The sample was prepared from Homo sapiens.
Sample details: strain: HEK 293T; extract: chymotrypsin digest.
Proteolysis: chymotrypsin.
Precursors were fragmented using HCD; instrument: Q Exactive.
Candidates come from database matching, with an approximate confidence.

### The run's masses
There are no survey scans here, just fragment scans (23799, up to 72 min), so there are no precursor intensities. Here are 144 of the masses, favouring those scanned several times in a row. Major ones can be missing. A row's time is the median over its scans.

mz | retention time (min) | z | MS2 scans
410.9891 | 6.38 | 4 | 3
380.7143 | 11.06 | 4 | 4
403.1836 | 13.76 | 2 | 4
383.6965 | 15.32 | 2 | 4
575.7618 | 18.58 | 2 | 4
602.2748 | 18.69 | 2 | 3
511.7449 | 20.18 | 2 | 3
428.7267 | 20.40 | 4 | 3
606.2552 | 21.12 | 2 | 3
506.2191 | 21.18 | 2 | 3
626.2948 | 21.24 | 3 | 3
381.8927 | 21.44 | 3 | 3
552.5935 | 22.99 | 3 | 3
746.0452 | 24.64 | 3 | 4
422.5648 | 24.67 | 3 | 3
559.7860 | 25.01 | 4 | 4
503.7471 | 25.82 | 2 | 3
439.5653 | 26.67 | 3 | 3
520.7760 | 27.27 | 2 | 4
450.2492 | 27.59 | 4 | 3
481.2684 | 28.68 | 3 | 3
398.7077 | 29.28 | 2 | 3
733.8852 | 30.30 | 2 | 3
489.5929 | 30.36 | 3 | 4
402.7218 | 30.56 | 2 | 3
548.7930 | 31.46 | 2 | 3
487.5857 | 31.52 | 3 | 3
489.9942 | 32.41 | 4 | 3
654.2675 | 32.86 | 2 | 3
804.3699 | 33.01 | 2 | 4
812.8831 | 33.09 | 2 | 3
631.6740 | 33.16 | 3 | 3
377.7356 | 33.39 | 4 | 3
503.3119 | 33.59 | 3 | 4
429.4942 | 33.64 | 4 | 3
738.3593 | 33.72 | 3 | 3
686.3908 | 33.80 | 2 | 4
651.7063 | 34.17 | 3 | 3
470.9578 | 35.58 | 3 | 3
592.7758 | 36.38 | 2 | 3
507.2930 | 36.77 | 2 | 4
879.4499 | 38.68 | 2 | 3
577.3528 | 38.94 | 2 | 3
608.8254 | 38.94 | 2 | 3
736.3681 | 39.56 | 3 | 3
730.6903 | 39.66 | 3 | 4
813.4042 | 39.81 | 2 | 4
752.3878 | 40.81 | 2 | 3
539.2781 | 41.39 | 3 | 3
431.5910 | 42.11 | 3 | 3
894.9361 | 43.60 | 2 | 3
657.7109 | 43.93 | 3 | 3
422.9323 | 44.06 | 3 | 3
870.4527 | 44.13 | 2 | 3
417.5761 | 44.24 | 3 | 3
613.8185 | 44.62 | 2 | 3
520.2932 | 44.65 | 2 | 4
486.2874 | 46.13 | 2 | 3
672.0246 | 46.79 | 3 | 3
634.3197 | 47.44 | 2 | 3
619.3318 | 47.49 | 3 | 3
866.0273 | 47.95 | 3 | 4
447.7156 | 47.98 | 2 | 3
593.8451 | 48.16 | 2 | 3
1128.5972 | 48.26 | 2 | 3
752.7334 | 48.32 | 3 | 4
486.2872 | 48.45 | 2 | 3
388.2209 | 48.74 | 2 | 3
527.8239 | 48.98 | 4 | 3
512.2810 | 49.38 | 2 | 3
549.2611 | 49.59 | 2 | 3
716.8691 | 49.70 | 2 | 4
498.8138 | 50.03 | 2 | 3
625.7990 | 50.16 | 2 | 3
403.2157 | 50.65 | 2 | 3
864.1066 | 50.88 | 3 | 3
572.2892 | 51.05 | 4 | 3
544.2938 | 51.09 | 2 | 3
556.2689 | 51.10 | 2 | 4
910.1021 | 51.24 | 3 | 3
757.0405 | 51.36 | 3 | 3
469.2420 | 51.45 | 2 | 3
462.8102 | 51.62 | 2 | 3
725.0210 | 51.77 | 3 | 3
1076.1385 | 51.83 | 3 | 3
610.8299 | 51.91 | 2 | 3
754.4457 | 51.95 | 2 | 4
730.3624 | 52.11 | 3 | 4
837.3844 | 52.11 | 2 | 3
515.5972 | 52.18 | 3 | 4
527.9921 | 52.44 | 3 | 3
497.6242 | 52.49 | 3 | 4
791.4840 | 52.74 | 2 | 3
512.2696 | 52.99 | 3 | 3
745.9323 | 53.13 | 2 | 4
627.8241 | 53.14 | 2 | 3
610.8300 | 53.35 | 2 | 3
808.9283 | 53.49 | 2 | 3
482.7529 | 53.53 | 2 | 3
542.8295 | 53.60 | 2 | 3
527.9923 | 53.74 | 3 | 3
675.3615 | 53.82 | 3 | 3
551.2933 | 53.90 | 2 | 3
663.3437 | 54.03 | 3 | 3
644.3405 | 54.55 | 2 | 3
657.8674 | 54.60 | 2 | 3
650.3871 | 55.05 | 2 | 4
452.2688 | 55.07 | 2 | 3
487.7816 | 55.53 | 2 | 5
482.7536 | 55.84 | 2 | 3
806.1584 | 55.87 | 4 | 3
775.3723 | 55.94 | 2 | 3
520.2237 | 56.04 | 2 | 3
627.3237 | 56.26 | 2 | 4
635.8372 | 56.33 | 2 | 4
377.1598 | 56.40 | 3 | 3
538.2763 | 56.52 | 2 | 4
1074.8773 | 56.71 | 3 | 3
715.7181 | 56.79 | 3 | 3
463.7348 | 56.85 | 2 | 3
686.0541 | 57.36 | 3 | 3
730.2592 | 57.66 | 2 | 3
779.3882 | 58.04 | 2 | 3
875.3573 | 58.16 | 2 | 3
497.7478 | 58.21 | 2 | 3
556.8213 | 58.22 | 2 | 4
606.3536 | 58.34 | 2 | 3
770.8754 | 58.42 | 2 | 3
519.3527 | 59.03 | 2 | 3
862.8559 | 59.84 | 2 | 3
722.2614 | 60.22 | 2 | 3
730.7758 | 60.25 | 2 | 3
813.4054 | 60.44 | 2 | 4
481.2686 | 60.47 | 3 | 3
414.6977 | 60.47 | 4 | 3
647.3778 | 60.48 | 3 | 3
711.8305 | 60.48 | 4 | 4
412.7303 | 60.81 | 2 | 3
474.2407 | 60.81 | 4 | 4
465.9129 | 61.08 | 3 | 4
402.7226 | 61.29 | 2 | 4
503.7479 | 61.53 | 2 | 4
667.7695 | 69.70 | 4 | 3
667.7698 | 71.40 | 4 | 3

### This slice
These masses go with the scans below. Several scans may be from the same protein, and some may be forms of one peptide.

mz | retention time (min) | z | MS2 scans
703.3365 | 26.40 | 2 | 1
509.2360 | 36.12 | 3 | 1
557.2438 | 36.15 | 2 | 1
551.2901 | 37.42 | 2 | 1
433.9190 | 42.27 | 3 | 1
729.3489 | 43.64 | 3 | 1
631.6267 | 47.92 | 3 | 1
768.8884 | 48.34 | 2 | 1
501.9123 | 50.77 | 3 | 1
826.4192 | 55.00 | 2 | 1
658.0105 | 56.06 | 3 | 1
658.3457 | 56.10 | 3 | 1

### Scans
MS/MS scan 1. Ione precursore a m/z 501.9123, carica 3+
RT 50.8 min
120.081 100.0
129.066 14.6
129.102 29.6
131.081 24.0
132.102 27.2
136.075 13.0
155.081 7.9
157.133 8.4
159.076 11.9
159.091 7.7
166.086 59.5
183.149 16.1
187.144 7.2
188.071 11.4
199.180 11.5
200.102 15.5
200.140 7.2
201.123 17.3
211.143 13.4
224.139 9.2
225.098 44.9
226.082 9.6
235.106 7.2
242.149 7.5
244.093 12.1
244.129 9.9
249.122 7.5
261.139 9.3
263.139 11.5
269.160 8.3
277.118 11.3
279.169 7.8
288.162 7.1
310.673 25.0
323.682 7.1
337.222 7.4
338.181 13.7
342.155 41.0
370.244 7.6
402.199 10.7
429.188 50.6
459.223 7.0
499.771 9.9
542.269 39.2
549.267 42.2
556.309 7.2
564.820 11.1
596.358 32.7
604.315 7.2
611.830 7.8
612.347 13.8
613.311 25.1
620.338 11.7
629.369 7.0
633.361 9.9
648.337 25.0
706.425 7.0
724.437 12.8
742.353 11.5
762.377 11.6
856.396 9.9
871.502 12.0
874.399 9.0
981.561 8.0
Top hit: SAKDFVNEAISHW
Confidence: confident
From: 5-cytosine rRNA methyltransferase NSUN4 (NSUN4, Q96CB9)
Interpreted peaks:
- imm F, 120.081
- a2+, 131.081
- b2+, 159.076
- imm W, 159.091
- int(AK), 200.140
- int(IS), 201.123
- int(SH), 225.098
- int(NE-H2O), 226.082
- int(NE), 244.093
- int(KD), 244.129
- b3-H2O+, 269.160
- int(ISH), 338.181
- y2+, 342.155
- b4+, 402.199
- y3+, 429.188
- y4+, 542.269
- b5+, 549.267
- y5+, 613.311
- a6+, 620.338
- b6+, 648.337
- y6+, 742.353
- b7+, 762.377
- y7+, 856.396
- b8-NH3+, 874.399

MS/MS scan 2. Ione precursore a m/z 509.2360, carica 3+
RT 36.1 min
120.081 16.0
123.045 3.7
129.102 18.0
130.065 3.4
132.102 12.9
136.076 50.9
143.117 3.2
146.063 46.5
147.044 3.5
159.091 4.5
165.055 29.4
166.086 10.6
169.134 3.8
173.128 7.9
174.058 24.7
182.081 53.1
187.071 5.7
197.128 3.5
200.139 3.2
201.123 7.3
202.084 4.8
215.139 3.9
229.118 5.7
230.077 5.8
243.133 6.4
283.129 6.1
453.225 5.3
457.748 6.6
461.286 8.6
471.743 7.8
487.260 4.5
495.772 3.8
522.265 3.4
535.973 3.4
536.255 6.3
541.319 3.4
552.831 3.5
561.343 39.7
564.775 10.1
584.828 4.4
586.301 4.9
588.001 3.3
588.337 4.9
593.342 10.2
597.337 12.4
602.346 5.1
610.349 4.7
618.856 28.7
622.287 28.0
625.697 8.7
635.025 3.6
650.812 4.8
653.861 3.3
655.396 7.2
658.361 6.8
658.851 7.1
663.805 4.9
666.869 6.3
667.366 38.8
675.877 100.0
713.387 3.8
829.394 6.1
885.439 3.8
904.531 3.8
Top hit: DGRKWGELEGDTY
Confidence: confident
From: 5-cytosine rRNA methyltransferase NSUN4 (NSUN4, Q96CB9)
Interpreted peaks:
- imm Y, 136.076
- imm W, 159.091
- y1+, 182.081
- y2+, 283.129
- b8++, 471.743
- b10++, 564.775
- b11++, 622.287
- b12-H2O++, 663.805
- b7+, 829.394

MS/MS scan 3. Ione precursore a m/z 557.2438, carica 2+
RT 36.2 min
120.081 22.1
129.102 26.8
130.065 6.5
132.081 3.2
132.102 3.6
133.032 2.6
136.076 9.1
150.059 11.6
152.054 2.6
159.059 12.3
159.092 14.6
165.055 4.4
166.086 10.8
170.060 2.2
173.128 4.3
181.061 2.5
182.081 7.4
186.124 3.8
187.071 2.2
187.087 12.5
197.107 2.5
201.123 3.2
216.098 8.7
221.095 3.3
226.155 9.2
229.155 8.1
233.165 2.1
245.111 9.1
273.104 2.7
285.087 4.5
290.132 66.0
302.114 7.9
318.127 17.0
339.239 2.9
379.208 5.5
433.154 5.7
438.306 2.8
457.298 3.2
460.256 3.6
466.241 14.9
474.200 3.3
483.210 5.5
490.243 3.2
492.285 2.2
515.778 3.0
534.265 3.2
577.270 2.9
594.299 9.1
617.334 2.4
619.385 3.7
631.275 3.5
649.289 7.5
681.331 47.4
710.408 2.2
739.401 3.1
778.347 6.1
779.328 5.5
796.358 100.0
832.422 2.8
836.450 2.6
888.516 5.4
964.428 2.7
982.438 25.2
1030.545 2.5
Top hit: MWDSQSGRF
Confidence: confident
From: mRNA turnover protein 4 homolog (MRTO4, Q9UKD2)
Interpreted peaks:
- imm F, 120.081
- imm W, 159.092
- y1+, 166.086
- int(SQ), 216.098
- a2+, 290.132
- int(WD), 302.114
- b2+, 318.127
- y3+, 379.208
- b3+, 433.154
- y4+, 466.241
- y8-NH3++, 483.210
- y5-NH3+, 577.270
- y5+, 594.299
- y6+, 681.331
- y7-H2O+, 778.347
- y7-NH3+, 779.328
- y7+, 796.358
- y8-H2O+, 964.428
- y8+, 982.438

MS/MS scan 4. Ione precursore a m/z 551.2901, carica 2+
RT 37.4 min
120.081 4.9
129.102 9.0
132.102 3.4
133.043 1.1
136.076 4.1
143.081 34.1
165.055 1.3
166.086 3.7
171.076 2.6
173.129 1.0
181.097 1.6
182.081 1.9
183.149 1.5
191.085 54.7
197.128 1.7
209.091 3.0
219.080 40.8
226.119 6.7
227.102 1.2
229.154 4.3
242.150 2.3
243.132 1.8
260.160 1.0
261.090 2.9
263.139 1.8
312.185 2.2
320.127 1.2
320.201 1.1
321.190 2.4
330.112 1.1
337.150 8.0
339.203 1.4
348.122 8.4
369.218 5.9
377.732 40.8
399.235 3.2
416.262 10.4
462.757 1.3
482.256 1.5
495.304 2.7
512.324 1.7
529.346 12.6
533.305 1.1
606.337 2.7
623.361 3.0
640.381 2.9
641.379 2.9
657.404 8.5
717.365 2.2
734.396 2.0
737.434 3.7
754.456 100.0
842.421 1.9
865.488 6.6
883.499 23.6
Top hit: SMEPQLRQL
Confidence: confident
From: mRNA turnover protein 4 homolog (MRTO4, Q9UKD2)
Interpreted peaks:
- y1+, 132.102
- a2+, 191.085
- int(EP-H2O), 209.091
- b2+, 219.080
- int(PQ), 226.119
- int(EP), 227.102
- y2-H2O+, 242.150
- y2-NH3+, 243.132
- y2+, 260.160
- int(ME), 261.090
- a3+, 320.127
- b3-H2O+, 330.112
- int(PQL), 339.203
- b3+, 348.122
- y6-NH3++, 369.218
- y6++, 377.732
- y3-NH3+, 399.235
- y3+, 416.262
- int(PQLR), 495.304
- y4-NH3+, 512.324
- y4+, 529.346
- int(PQLRQ), 623.361
- y5-NH3+, 640.381
- y5+, 657.404
- y6-NH3+, 737.434
- y6+, 754.456
- b7+, 842.421
- y7-H2O+, 865.488
- y7+, 883.499

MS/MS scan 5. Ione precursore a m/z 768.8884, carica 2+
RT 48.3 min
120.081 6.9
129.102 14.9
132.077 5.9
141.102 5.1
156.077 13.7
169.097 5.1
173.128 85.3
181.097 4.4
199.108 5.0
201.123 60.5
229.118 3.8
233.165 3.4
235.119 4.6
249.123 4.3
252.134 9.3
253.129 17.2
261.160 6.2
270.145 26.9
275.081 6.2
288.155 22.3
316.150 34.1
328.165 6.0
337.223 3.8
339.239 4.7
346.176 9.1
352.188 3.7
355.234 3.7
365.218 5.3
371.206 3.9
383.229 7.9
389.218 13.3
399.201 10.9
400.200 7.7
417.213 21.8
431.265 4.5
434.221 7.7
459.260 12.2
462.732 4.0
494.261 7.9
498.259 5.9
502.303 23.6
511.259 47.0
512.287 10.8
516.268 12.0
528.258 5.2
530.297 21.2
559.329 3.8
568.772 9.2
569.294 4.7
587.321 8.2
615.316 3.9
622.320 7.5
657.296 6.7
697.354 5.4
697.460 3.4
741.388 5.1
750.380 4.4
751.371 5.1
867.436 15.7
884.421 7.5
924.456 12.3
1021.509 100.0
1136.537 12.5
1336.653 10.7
Top hit: TVSLDPGPLEQFPH
Confidence: confident
From: mRNA turnover protein 4 homolog (MRTO4, Q9UKD2)
Interpreted peaks:
- imm F, 120.081
- y1+, 156.077
- a2+, 173.128
- b2+, 201.123
- int(LD), 229.118
- y2-H2O+, 235.119
- int(PGP), 252.134
- y2+, 253.129
- b3-H2O+, 270.145
- b3+, 288.155
- int(SLD), 316.150
- int(PGPL), 365.218
- b4-H2O+, 383.229
- y3+, 400.200
- y7++, 434.221
- y8++, 462.732
- int(PGPLE), 494.261
- b5-H2O+, 498.259
- y9++, 511.259
- b5+, 516.268
- y4+, 528.258
- y10++, 568.772
- int(PLEQF), 615.316
- int(PGPLEQ), 622.320
- y5+, 657.296
- y7+, 867.436
- y8+, 924.456
- y9+, 1021.509
- y10+, 1136.537
- y12+, 1336.653

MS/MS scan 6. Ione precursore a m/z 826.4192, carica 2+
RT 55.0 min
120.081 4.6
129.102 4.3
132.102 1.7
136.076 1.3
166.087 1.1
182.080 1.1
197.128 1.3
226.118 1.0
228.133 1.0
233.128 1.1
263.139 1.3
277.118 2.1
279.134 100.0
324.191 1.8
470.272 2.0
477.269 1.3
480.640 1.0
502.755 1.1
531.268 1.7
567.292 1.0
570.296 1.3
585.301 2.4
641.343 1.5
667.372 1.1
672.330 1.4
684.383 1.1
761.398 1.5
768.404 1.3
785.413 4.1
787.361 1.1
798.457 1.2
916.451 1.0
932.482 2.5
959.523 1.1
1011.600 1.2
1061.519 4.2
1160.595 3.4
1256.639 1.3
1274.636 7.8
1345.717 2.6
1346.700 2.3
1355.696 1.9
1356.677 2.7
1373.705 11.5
Top hit: KNNIDSIFEVGGVPY
Confidence: confident
From: Elongin-A (ELOA, Q14241)
Interpreted peaks:
- imm F, 120.081
- imm Y, 136.076
- y1+, 182.080
- int(VP), 197.128
- b2-NH3+, 226.118
- int(NI), 228.133
- int(FE), 277.118
- y2+, 279.134
- b4+, 470.272
- b9++, 531.268
- b5-H2O+, 567.292
- b5+, 585.301
- b6+, 672.330
- b7+, 785.413
- b8+, 932.482
- b9+, 1061.519
- b10+, 1160.595
- b12-H2O+, 1256.639
- b12+, 1274.636
- a13+, 1345.717
- b13-H2O+, 1355.696
- b13-NH3+, 1356.677
- b13+, 1373.705

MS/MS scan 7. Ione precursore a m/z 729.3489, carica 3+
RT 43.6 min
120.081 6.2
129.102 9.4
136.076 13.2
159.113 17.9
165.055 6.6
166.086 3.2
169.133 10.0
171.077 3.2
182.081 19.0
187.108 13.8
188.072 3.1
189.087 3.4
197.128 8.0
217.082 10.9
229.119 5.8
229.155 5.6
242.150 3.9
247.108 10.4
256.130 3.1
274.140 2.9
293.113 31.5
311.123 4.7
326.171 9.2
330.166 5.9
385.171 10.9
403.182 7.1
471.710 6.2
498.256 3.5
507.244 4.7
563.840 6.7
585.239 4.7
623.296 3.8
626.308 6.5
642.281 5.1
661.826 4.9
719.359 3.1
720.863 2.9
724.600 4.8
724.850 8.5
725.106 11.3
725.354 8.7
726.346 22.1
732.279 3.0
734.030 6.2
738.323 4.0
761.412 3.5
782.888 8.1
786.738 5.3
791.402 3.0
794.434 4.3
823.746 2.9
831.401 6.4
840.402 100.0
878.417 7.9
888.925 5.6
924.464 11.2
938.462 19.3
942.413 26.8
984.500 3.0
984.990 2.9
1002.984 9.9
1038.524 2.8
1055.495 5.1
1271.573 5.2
Top hit: [+42.0106]-AENREPRGAVEAELDPVEY
Confidence: confident
From: Ribonuclease P protein subunit p20 (POP7, O75817)
Interpreted peaks:
- imm Y, 136.076
- int(PV-CO), 169.133
- y1+, 182.081
- int(PV), 197.128
- int(VE), 229.119
- y2-H2O+, 293.113
- y2+, 311.123
- int(LDP), 326.171
- y4+, 507.244
- b11++, 626.308
- b5+, 642.281
- b12++, 661.826
- b13++, 726.346
- b14++, 782.888
- b15-H2O++, 831.401
- b15++, 840.402
- b7-NH3+, 878.417
- b16++, 888.925
- b17++, 938.462
- b18++, 1002.984

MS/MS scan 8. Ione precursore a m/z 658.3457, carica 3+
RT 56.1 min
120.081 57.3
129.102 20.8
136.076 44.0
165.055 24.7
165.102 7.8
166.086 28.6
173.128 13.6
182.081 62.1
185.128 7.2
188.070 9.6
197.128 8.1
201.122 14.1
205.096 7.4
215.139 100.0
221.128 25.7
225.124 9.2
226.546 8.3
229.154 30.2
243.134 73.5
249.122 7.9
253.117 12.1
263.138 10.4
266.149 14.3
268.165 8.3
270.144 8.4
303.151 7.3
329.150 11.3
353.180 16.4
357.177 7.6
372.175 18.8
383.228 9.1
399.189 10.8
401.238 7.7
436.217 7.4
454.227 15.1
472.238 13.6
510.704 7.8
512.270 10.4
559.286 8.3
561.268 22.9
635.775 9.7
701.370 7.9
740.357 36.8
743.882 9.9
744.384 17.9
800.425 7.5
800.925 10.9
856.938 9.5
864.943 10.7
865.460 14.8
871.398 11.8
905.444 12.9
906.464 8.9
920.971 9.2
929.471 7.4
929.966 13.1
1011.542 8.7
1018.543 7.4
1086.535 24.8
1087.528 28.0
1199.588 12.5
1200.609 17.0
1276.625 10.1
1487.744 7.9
Top hit: LEEISSIISKMPKADFY with an M+2 precursor
Confidence: confident
From: Transcription elongation factor, mitochondrial (TEFM, Q96QE5)
Interpreted peaks:
- imm F, 120.081
- imm Y, 136.076
- int(IS-CO), 173.128
- y1+, 182.081
- int(IS), 201.122
- a2+, 215.139
- b2-H2O+, 225.124
- b2+, 243.134
- y2+, 329.150
- b3+, 372.175
- int(ISSI), 401.238
- int(PKADF), 559.286
- y6+, 740.357
- y13++, 743.882
- y13++ isotope, 744.384
- y14++, 800.425
- y14++ isotope, 800.925
- y15++, 864.943
- y7+, 871.398
- y16++, 929.471
- y16++ isotope, 929.966
- y9+, 1086.535

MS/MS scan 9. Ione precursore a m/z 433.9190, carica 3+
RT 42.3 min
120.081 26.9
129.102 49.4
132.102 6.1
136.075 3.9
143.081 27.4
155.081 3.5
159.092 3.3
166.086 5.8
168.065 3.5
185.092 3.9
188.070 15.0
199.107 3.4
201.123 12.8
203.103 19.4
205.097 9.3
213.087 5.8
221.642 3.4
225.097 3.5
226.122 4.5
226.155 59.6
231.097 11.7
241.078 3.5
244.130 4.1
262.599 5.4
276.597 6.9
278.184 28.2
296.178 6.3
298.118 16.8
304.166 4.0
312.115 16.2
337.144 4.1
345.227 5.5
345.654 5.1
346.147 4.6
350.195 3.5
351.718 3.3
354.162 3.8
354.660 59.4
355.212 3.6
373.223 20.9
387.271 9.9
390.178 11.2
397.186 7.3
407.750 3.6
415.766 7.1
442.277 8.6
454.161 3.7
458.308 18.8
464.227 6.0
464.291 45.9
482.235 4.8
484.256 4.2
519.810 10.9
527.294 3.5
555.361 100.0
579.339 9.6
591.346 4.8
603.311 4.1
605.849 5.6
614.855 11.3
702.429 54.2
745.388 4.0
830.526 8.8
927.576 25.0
Top hit: AATEPKFPAVRL
Confidence: confident
From: 5-cytosine rRNA methyltransferase NSUN4 (NSUN4, Q96CB9)
Interpreted peaks:
- imm F, 120.081
- y1+, 132.102
- b2+, 143.081
- int(TE-CO), 203.103
- int(TE-H2O), 213.087
- b3-H2O+, 226.122
- int(PK), 226.155
- int(TE), 231.097
- b3+, 244.130
- y5++, 278.184
- y6++, 351.718
- int(PKF), 373.223
- y3+, 387.271
- y7++, 415.766
- y4+, 458.308
- y8++, 464.291
- y9-H2O++, 519.810
- y5+, 555.361
- y10++, 579.339
- y11-H2O++, 605.849
- y11++, 614.855
- y6+, 702.429
- b7+, 745.388
- y7+, 830.526
- y8+, 927.576

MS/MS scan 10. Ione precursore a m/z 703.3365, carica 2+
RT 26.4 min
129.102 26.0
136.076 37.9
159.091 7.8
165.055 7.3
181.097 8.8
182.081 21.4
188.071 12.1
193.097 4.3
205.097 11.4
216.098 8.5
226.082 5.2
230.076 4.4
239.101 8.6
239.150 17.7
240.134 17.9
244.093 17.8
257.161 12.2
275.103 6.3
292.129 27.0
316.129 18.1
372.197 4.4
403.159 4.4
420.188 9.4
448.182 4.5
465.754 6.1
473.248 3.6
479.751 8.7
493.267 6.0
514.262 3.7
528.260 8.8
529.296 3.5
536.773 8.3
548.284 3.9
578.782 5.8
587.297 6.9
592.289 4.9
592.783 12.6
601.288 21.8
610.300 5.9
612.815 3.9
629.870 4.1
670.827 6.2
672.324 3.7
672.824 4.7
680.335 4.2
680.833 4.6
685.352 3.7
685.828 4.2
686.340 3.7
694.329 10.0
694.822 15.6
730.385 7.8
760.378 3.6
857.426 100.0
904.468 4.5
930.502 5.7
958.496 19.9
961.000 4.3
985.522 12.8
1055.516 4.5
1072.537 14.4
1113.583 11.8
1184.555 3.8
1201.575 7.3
Top hit: TNRTKEEVNEW
Confidence: fairly confident
From: mRNA turnover protein 4 homolog (MRTO4, Q9UKD2)
Interpreted peaks:
- imm W, 159.091
- y1+, 205.097
- b2+, 216.098
- y2-H2O+, 316.129
- b3+, 372.197
- y3+, 448.182
- b4+, 473.248
- b8++, 479.751
- b9-NH3++, 528.260
- b9++, 536.773
- b10-H2O++, 592.289
- b10-NH3++, 592.783
- b10++, 601.288
- precursor-H2O++, 694.329
- precursor-NH3++, 694.822
- b6+, 730.385
- a8+, 930.502
- b8+, 958.496
- b9-NH3+, 1055.516
- b9+, 1072.537
- b10-NH3+, 1184.555
- b10+, 1201.575

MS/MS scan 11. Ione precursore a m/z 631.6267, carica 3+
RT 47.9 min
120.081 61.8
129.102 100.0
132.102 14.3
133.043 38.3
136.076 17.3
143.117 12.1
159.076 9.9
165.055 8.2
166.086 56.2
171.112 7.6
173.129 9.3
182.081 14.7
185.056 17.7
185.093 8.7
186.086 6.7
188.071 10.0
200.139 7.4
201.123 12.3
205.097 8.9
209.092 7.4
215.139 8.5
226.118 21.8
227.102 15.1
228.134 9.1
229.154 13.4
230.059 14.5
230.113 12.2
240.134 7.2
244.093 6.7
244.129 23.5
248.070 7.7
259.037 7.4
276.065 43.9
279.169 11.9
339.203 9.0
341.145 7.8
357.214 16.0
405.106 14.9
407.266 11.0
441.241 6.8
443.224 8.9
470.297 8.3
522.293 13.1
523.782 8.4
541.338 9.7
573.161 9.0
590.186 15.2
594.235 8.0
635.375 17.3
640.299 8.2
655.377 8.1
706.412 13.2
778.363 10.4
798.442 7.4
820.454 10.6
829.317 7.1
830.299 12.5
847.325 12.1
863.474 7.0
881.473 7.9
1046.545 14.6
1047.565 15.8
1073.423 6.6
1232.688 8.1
Top hit: C[+57.0215]DENAKEPENALDKLF
Confidence: confident
From: Transcription elongation factor, mitochondrial (TEFM, Q96QE5)
Interpreted peaks:
- imm F, 120.081
- a1+, 133.043
- y1+, 166.086
- int(NA), 186.086
- int(AK), 200.139
- int(EP-H2O), 209.092
- int(EP), 227.102
- int(EN), 244.093
- int(DK), 244.129
- a2+, 248.070
- b2+, 276.065
- y2+, 279.169
- int(PEN), 341.145
- int(LDK), 357.214
- b3+, 405.106
- y3+, 407.266
- int(ENAK), 443.224
- int(LDKL), 470.297
- y4+, 522.293
- y9++, 523.782
- b5-NH3+, 573.161
- b5+, 590.186
- b10++, 594.235
- y5+, 635.375
- y6+, 706.412
- y7+, 820.454
- b7-H2O+, 829.317
- b7-NH3+, 830.299
- b7+, 847.325
- y9+, 1046.545
- b9+, 1073.423

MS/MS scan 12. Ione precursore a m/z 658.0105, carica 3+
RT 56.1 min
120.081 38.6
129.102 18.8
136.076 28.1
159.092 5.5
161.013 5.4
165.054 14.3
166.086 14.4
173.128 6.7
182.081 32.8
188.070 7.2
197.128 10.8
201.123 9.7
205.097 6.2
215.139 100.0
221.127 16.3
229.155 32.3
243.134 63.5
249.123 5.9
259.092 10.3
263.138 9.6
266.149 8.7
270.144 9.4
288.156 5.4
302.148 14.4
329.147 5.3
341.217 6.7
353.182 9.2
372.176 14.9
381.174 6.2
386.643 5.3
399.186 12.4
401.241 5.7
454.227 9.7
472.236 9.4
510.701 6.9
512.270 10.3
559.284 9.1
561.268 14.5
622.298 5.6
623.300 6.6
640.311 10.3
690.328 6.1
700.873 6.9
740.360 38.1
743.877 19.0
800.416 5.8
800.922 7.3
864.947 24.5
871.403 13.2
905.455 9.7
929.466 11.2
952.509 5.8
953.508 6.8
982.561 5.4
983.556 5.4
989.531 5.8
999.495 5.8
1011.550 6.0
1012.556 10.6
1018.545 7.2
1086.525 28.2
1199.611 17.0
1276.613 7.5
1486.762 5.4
Top hit: LEEISSIISKMPKADFY with an M+1 precursor
Confidence: confident
From: Transcription elongation factor, mitochondrial (TEFM, Q96QE5)
Interpreted peaks:
- imm F, 120.081
- imm Y, 136.076
- int(IS-CO), 173.128
- y1+, 182.081
- int(IS), 201.123
- a2+, 215.139
- b2+, 243.134
- int(EE), 259.092
- int(ISS-H2O), 270.144
- int(ISS), 288.156
- y2+, 329.147
- b3+, 372.176
- int(ISSI), 401.241
- int(PKADF), 559.284
- y6+, 740.360
- y13++, 743.877
- y15++, 864.947
- y7+, 871.403
- y16++, 929.466
- y8+, 999.495
- y9+, 1086.525
- y10+, 1199.611
- y13+, 1486.762

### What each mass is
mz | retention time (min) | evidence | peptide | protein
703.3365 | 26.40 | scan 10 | TNRTKEEVNEW | MRTO4
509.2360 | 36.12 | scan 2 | DGRKWGELEGDTY | NSUN4
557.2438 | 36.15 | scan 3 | MWDSQSGRF | MRTO4
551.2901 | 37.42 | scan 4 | SMEPQLRQL | MRTO4
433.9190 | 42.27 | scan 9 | AATEPKFPAVRL | NSUN4
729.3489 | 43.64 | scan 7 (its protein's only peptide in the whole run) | [+42.0106]-AENREPRGAVEAELDPVEY | POP7 (rests on one peptide)
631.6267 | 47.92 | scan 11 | C[+57.0215]DENAKEPENALDKLF | TEFM
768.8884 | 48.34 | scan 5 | TVSLDPGPLEQFPH | MRTO4
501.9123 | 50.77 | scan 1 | SAKDFVNEAISHW | NSUN4
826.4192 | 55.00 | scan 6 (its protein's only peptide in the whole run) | KNNIDSIFEVGGVPY | ELOA (rests on one peptide)
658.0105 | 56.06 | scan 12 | LEEISSIISKMPKADFY with an M+1 precursor | TEFM
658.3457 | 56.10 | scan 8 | LEEISSIISKMPKADFY with an M+2 precursor | TEFM

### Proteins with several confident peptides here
- Scans 1, 2 and 9: 3 peptides of 5-cytosine rRNA methyltransferase NSUN4 (NSUN4, Q96CB9). These scans cover residues 32-43, 94-106 and 237-249 of its 384 residues.
- Scans 3, 4, 5 and 10: 4 peptides of mRNA turnover protein 4 homolog (MRTO4, Q9UKD2). These scans cover residues 105-115, 134-156 and 207-215 of its 239 residues.
- Scans 8, 11 and 12: 2 peptides of Transcription elongation factor, mitochondrial (TEFM, Q96QE5). These scans cover residues 50-65 and 213-229 of its 360 residues.